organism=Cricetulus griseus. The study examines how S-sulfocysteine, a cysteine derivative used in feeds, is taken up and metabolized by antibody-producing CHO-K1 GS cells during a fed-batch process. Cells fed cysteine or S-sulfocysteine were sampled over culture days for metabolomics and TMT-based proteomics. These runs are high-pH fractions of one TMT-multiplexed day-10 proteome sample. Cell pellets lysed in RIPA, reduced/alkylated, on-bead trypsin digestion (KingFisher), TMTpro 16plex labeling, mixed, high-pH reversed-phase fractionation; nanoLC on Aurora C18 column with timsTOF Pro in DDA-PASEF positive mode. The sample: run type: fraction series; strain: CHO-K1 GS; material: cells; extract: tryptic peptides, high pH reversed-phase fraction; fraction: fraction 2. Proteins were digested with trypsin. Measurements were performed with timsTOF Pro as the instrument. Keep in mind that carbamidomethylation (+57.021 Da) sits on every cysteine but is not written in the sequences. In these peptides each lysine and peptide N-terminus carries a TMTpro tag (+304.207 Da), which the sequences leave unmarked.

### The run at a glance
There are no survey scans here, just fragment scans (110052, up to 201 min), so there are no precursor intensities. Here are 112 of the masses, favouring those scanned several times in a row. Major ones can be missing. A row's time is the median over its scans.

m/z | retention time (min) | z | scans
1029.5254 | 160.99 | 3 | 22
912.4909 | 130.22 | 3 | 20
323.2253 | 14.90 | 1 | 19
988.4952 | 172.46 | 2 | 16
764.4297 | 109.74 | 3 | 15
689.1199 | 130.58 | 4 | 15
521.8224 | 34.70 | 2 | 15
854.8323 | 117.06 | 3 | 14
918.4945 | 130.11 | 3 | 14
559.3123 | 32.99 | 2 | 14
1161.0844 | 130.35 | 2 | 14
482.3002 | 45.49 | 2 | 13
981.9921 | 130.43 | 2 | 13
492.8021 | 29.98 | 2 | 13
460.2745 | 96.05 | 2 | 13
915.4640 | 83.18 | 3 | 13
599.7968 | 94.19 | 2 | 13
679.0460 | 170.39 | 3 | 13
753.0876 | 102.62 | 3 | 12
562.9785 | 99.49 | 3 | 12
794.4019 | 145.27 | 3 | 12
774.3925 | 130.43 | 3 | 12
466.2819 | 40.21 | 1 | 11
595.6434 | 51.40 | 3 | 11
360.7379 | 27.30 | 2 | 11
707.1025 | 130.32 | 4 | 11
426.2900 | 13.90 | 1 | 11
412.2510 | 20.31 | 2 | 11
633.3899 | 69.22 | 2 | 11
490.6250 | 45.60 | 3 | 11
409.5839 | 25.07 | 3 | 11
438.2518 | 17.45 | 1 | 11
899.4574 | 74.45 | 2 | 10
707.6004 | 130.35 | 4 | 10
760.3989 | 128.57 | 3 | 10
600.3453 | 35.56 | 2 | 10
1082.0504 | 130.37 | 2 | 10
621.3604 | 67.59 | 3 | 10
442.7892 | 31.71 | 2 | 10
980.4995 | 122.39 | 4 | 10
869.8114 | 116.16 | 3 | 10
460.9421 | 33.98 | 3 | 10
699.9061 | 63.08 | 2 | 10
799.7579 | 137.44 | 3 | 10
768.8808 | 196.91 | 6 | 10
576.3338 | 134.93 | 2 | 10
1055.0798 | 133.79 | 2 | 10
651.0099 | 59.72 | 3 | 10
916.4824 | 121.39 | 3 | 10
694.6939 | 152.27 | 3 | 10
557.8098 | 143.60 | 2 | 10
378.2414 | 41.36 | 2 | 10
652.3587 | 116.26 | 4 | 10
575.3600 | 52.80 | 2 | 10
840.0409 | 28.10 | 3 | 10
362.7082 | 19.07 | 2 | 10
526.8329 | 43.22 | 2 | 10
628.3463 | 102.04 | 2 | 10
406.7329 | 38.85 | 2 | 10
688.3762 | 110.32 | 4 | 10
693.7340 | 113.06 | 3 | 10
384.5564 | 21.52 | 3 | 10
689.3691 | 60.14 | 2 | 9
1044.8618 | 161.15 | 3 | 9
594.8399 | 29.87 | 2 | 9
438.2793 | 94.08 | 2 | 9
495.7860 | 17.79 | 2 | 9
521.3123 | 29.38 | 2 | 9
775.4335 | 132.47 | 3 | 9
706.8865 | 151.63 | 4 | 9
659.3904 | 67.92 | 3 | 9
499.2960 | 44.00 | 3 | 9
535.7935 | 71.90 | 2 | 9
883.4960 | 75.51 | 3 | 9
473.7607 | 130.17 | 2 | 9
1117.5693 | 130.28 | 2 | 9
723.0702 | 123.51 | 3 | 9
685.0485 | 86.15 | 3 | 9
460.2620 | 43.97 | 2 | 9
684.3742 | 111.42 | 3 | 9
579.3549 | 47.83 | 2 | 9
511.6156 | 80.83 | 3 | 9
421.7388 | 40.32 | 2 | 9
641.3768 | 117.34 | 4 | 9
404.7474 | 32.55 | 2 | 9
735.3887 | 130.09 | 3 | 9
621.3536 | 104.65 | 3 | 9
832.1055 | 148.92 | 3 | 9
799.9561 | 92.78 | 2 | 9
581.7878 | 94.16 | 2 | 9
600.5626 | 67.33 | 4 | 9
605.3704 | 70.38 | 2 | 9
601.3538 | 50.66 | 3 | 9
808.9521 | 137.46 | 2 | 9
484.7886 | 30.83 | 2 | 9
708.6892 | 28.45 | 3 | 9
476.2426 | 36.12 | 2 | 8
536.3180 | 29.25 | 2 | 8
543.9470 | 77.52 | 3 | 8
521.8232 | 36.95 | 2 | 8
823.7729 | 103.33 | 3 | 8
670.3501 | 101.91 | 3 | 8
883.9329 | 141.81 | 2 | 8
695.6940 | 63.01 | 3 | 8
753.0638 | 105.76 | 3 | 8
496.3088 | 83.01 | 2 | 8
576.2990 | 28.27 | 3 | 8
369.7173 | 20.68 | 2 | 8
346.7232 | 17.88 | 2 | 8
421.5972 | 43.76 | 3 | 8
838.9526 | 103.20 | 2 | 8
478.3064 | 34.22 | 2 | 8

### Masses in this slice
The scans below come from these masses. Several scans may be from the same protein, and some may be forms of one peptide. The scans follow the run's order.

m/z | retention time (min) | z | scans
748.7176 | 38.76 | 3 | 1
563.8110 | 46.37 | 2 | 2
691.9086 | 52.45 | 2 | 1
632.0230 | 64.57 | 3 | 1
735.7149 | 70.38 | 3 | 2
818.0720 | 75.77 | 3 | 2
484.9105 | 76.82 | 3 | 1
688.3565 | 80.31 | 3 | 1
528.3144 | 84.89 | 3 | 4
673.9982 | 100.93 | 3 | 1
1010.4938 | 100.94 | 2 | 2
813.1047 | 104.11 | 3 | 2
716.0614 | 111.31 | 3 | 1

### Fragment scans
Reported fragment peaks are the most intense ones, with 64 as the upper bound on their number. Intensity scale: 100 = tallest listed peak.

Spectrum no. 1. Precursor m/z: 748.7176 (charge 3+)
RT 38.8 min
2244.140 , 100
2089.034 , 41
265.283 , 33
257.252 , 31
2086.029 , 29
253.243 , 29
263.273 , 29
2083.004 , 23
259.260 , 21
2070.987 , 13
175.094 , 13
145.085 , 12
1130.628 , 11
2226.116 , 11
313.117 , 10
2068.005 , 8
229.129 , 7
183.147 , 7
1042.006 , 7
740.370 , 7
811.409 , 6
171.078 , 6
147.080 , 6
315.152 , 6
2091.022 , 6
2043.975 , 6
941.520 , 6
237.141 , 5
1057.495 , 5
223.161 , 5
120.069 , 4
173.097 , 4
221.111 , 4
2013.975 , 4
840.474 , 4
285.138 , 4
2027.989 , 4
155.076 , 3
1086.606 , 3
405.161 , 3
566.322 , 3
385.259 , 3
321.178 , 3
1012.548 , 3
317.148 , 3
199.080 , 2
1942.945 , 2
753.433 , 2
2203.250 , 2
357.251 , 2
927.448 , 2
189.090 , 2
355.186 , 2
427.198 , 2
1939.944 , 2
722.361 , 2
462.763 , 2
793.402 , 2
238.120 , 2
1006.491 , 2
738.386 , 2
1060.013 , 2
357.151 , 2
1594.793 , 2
Annotation:
385.26 y3
722.36 b5-18
740.37 b5
753.43 y6-17
793.40 b6-18
811.41 b6
840.47 y7-17
941.52 y8-17
1012.55 y9-17
1130.63 y10
1939.94 b17-17
2244.14 precursor
Top hit: SSSSSATSDTATSTQRPLR (weak)
From: RNA-binding protein 15 (Rbm15, A0A8C2L987), if the peptide is right

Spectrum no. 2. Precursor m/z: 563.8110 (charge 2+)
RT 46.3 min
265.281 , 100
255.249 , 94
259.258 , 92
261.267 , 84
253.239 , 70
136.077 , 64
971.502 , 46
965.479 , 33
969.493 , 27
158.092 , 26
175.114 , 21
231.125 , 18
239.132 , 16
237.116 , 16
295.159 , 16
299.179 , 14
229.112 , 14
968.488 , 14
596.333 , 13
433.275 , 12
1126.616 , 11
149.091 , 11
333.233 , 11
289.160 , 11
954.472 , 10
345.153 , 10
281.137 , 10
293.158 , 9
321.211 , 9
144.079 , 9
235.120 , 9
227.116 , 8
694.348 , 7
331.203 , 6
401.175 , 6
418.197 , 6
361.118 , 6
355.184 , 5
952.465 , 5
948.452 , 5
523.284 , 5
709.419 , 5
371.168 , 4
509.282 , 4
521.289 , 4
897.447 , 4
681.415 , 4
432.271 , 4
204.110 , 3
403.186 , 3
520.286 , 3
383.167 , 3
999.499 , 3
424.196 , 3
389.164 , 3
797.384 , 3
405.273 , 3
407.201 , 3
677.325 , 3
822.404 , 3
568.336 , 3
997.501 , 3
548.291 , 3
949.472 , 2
Annotation:
136.08 imm(Y)
158.09 y1-17
401.18 y3-17
405.27 a2
418.20 y3
433.28 b2
568.34 a3
596.33 b3
677.33 y5-17
694.35 y5
709.42 b4
1126.62 precursor
Top hit: AGYLNER (strong)
From: Uncharacterized protein (I79_021707, G3IDD1)

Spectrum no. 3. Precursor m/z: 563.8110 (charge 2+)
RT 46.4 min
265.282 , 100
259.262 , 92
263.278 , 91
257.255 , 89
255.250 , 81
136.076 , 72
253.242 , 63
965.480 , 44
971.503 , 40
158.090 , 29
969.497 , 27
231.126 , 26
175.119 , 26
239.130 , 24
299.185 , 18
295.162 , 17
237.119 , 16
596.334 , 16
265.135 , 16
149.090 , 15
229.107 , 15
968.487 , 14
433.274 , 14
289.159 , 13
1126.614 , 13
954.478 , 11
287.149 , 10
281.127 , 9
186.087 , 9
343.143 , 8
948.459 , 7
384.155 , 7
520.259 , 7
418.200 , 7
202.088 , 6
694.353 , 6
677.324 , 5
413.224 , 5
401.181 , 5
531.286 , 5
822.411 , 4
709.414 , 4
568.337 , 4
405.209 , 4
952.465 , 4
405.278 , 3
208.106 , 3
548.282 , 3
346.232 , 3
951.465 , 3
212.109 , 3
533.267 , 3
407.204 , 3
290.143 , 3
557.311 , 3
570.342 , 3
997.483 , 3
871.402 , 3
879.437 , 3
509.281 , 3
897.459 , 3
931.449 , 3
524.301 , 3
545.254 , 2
The same precursor as scan 2 and at about the same time. Recurring here: scan 2's b2, b3, b4, y3 and y5.
Annotation:
136.08 imm(Y)
158.09 y1-17
175.12 y1
401.18 y3-17
405.28 a2
418.20 y3
433.27 b2
531.29 y4
568.34 a3
596.33 b3
677.32 y5-17
694.35 y5
709.41 b4
1126.61 precursor
Top hit: AGYLNER (strong)
From: Uncharacterized protein (I79_021707, G3IDD1)

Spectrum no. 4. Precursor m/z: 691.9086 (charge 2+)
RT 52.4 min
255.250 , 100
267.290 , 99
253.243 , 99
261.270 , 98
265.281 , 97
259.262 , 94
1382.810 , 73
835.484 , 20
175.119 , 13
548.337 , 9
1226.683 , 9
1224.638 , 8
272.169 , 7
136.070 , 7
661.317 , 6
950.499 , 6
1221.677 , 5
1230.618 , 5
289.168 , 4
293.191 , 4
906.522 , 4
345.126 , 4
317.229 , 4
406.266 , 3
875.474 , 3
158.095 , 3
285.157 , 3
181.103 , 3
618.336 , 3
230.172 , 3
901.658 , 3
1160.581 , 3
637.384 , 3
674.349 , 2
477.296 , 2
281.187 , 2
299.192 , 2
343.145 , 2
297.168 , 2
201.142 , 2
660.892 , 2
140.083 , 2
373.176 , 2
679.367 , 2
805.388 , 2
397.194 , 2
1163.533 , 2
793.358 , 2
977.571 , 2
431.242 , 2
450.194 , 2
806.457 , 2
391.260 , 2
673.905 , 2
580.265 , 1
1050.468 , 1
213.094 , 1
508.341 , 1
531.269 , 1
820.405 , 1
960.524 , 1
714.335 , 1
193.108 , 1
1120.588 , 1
Annotation:
406.27 b1
477.30 b2
508.34 y2
548.34 b3
637.38 y3
835.48 y5
875.47 b6
906.52 y6
960.52 y7-17
1382.81 precursor
Top hit: TAAPTEGK (strong)
From: RNA-binding protein 15 (Rbm15, A0A8C2L987)

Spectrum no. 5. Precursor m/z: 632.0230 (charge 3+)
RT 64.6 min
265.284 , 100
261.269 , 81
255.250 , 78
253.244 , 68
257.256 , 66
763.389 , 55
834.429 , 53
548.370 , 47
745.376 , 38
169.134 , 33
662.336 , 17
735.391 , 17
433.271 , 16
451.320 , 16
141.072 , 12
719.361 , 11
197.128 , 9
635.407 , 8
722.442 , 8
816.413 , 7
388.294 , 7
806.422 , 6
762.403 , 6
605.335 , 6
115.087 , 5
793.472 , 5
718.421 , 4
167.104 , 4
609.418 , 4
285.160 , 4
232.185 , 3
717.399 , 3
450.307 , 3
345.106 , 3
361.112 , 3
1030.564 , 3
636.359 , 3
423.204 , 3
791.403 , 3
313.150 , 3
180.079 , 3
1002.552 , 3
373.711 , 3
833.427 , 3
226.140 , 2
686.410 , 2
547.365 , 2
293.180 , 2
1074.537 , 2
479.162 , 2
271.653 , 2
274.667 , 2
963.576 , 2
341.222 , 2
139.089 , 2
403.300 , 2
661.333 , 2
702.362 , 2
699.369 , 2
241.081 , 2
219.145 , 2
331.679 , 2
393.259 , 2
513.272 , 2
Annotation:
433.27 b1
451.32 y1
548.37 y2
635.41 y3
636.36 y11-18(2+)
662.34 b4
722.44 y4
735.39 a5
745.38 b5-18
763.39 b5
793.47 y5
816.41 b6-18
834.43 b6
963.58 y7
1002.55 a8
1030.56 b8
Top hit: QDGGTAPVAASSPK (very strong)
From: RNA-binding protein 15 (Rbm15, A0A8C2L987)

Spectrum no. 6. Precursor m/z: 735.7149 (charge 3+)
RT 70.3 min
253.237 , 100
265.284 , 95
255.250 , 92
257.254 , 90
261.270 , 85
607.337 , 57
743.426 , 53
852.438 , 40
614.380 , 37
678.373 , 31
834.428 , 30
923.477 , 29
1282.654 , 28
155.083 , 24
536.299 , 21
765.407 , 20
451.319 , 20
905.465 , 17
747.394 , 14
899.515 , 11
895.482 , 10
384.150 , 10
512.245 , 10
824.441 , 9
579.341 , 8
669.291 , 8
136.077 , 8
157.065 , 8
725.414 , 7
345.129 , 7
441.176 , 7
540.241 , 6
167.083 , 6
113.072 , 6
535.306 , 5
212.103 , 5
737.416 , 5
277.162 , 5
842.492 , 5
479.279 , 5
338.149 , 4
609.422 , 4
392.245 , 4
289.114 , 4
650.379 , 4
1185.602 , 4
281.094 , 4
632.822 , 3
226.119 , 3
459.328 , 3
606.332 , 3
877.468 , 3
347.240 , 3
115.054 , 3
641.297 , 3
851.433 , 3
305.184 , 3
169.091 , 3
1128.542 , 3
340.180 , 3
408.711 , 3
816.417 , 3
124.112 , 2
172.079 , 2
Annotation:
136.08 imm(Y)
212.10 internal-PGG
226.12 internal-APG
384.15 internal-PGGGD
392.25 b1
451.32 y1
479.28 b2
536.30 b3
579.34 a4
607.34 b4
614.38 y2
632.82 y10-18(2+)
650.38 a5
678.37 b5
725.41 y3-18
743.43 y3
747.39 b6-18
765.41 b6
824.44 a7
834.43 b7-18
842.49 y4
852.44 b7
895.48 a8
899.52 y5
905.47 b8-18
923.48 b8
1185.60 y9
1282.65 y10
Top hit: SSGAASSAPGGGDGVEYK (very strong)
From: RNA-binding protein 15 (Rbm15, A0A8C2L987)

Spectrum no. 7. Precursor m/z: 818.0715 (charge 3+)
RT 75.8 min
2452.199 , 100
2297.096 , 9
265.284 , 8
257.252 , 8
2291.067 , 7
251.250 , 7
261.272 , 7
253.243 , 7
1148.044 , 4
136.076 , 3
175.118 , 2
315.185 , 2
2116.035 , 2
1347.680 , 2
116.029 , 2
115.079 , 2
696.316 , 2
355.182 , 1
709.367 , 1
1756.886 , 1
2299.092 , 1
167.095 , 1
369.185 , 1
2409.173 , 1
Annotation:
136.08 imm(Y)
175.12 y1
696.32 b3
709.37 y12(2+)
1347.68 b9
1756.89 b13
2452.20 precursor
Top hit: ACCPLEGVRPSPQQTEYR (strong)
From: tRNA (uracil-5-)-methyltransferase homolog A (Trmt2a, G3HEQ2)

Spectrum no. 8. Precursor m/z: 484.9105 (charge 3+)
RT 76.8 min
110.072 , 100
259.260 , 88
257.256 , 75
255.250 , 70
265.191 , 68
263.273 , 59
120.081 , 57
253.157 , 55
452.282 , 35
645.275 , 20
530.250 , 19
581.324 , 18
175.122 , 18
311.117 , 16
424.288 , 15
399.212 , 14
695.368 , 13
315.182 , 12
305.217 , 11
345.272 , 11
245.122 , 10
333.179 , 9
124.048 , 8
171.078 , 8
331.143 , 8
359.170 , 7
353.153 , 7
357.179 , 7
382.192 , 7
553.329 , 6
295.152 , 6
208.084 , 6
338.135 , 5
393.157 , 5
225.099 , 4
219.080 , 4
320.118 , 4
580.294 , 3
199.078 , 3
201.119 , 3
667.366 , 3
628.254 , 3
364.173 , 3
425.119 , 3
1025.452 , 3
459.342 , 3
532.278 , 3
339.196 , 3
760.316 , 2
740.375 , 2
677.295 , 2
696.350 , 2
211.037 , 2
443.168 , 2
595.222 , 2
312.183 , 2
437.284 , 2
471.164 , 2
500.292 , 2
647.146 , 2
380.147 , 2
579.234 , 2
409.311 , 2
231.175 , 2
Annotation:
110.07 imm(H)
120.08 imm(F)
175.12 y1
295.15 y2-17
305.22 tag ion
312.18 y2
357.18 internal-ENL
399.21 y3
424.29 a1
452.28 b1
471.16 internal-DMSH
530.25 y4
553.33 a2
581.32 b2
628.25 y5-17
645.28 y5
667.37 a3
695.37 b3
Top hit: FENLDMSHR (very strong)
From: RNA-binding protein 15 (Rbm15, A0A8C2L987)

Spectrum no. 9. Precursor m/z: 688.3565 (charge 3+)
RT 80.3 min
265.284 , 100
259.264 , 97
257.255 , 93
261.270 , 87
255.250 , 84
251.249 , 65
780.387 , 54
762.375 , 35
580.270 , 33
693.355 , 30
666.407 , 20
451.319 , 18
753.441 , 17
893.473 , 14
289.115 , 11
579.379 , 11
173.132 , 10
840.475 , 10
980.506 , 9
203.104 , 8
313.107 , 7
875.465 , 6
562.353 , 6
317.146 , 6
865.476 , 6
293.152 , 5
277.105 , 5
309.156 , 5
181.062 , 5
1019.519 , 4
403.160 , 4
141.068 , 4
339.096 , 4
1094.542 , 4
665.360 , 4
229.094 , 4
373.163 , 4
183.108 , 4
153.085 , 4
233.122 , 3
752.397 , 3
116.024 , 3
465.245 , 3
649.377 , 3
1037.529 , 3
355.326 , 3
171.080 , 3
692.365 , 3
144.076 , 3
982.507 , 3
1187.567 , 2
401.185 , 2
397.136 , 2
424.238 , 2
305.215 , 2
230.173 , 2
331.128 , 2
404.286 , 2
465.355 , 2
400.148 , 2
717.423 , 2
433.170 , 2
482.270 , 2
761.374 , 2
Annotation:
305.22 tag ion
451.32 y1
465.25 b1
562.35 y2-17
579.38 y2
580.27 b2
649.38 y3-17
665.36 a3
666.41 y3
693.36 b3
752.40 a4
753.44 y4
762.38 b4-18
780.39 b4
840.48 y5
865.48 a5
875.47 b5-18
893.47 b5
980.51 b6
1019.52 b7-18
1037.53 b7
1094.54 b8
Top hit: CDLSLSGGESSSQK (very strong)
From: Sugar phosphate phosphatase (Armt1, G3GU16)

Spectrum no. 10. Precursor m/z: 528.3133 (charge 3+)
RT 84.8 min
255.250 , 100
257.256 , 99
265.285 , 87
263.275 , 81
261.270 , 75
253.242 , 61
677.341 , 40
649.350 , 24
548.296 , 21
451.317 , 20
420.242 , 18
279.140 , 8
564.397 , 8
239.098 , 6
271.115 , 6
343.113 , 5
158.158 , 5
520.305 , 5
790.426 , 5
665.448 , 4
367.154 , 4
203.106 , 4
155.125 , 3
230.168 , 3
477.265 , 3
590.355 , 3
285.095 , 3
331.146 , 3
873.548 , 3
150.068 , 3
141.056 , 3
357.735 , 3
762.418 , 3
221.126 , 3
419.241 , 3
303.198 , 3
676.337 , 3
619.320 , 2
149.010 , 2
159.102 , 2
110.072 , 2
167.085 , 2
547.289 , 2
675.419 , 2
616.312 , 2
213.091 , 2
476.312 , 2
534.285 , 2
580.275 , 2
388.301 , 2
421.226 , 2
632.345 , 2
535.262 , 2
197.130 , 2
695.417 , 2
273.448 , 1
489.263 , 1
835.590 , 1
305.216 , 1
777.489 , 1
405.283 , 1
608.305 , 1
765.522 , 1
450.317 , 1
Annotation:
420.24 b1
451.32 y1
520.31 a2
548.30 b2
564.40 y2
649.35 a3
665.45 y3
677.34 b3
790.43 b4
Top hit: DQEIQTLK (very strong)
From: Homer protein homolog 3 (Homer3, A0A061IMZ0)

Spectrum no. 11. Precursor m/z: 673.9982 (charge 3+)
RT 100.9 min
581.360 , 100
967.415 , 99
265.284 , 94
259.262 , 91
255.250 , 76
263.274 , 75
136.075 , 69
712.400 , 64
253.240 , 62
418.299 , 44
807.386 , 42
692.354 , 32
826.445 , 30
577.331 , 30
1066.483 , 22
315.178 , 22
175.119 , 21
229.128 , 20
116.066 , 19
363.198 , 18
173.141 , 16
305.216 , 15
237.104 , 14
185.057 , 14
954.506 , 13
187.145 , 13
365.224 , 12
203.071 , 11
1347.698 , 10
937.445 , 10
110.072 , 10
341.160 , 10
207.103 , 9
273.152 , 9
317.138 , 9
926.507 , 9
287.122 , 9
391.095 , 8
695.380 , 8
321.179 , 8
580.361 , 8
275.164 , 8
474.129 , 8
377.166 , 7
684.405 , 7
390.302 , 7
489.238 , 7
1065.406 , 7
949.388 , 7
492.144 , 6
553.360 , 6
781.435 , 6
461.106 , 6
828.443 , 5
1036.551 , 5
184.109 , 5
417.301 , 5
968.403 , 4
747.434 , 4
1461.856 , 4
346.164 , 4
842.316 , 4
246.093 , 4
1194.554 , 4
Annotation:
136.08 imm(Y)
175.12 y1
246.09 internal-MN
305.22 tag ion
363.20 y3
390.30 a1
391.10 internal-CDD
418.30 b1
553.36 a2
577.33 y5
581.36 b2
684.41 a3
692.35 y6
712.40 b3
807.39 y7
826.45 b4
926.51 a5
954.51 b5
967.42 y8
1036.55 b6-17
1066.48 y9
1194.55 y10
Top hit: IYMNQVCDDTITSR (very strong)
From: Armadillo repeat-containing X-linked protein 3 (Armcx3, G3ID11)

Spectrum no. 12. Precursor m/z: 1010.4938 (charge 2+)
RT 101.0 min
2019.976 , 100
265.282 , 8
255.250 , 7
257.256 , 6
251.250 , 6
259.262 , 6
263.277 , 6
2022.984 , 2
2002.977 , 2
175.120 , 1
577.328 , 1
Annotation:
175.12 y1
577.33 y5
2019.98 precursor
Top hit: IYMNQVCDDTITSR (weak)
From: Armadillo repeat-containing X-linked protein 3 (Armcx3, G3ID11), if the peptide is right

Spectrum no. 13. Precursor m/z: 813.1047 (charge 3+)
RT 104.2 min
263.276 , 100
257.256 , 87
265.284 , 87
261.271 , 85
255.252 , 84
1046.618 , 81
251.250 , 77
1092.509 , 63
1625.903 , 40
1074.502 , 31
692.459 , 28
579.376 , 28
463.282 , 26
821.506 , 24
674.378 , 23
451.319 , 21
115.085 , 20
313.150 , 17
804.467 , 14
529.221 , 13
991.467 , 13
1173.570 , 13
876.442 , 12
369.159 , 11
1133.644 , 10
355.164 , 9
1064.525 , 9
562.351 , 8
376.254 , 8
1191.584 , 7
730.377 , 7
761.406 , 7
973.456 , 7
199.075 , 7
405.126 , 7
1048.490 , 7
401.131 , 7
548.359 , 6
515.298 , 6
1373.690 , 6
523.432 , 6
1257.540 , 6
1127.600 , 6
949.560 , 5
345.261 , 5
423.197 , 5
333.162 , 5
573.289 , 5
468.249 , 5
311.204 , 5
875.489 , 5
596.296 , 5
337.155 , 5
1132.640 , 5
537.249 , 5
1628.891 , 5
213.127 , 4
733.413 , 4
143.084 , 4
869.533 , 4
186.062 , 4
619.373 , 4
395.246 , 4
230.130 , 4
Annotation:
313.15 internal-SPQ
376.25 b1
451.32 y1
463.28 b2
515.30 y6-17(2+)
562.35 y2-17
579.38 y2
674.38 b4
692.46 y3
733.41 a5
761.41 b5
804.47 y4-17
821.51 y4
876.44 b6
949.56 y5
973.46 b7-18
991.47 b7
1046.62 y6
1074.50 b8-18
1092.51 b8
1133.64 y7
1173.57 b9-18
1191.58 b9
1373.69 b11-18
Top hit: ASPNSDDTVLSPQELQK (very strong)
From: Armadillo repeat-containing X-linked protein 3 (Armcx3, G3ID11)

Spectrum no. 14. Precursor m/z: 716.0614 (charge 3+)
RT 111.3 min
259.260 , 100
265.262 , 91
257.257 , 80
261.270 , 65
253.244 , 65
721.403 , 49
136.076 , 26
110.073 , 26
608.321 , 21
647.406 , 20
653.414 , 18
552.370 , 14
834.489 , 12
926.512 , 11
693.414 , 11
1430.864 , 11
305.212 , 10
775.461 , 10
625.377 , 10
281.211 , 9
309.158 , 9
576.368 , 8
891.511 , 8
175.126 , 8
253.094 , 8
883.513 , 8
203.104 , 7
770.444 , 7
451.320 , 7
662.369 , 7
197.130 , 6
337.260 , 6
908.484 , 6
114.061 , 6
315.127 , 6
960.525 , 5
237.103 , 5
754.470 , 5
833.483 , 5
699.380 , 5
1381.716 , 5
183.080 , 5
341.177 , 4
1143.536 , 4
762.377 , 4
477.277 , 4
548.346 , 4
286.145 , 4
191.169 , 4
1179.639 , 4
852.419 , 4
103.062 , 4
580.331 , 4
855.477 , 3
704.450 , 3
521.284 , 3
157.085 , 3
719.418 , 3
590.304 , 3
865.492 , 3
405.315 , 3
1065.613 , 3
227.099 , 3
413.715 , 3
Annotation:
305.21 tag ion
451.32 y1
521.28 b2
552.37 y2
580.33 a3
608.32 b3
653.41 y3
693.41 a4
721.40 b4
754.47 y4
834.49 b5
891.51 b6
926.51 y6
960.53 b7-18
Top hit: ESSLLGSELGDTTTK (very strong)
From: Kinesin-like protein KIF14 (Kif14, A0A9J7JP58)

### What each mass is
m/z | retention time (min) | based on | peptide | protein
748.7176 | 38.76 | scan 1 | SSSSSATSDTATSTQRPLR (uncertain) | Rbm15, if the peptide is right
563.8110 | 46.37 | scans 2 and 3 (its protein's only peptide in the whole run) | AGYLNER | Uncharacterized protein (G3IDD1) (rests on one peptide)
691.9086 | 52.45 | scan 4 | TAAPTEGK | Rbm15
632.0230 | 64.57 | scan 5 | QDGGTAPVAASSPK | Rbm15
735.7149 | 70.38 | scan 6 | SSGAASSAPGGGDGVEYK | Rbm15
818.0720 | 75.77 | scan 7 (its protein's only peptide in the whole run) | ACCPLEGVRPSPQQTEYR | Trmt2a (rests on one peptide)
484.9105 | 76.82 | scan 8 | FENLDMSHR | Rbm15
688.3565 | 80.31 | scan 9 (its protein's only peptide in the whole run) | CDLSLSGGESSSQK | Armt1 (rests on one peptide)
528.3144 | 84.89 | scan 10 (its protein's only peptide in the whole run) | DQEIQTLK | Homer3 (rests on one peptide)
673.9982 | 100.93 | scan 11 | IYMNQVCDDTITSR | Armcx3
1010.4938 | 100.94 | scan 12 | IYMNQVCDDTITSR (uncertain) | Armcx3, if the peptide is right
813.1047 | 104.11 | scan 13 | ASPNSDDTVLSPQELQK | Armcx3
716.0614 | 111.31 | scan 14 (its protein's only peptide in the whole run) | ESSLLGSELGDTTTK | Kif14 (rests on one peptide)

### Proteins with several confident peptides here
- Scans 4, 5, 6 and 8: 4 peptides of RNA-binding protein 15 (Rbm15, A0A8C2L987). These scans cover residues 152-169, 420-428, 732-739 and 769-782 of its 960 residues. Scan 1 may belong here too.
- Scans 11 and 13: 2 peptides of Armadillo repeat-containing X-linked protein 3 (Armcx3, G3ID11). These scans cover residues 109-125 and 202-215 of its 379 residues. Scan 12 may belong here too.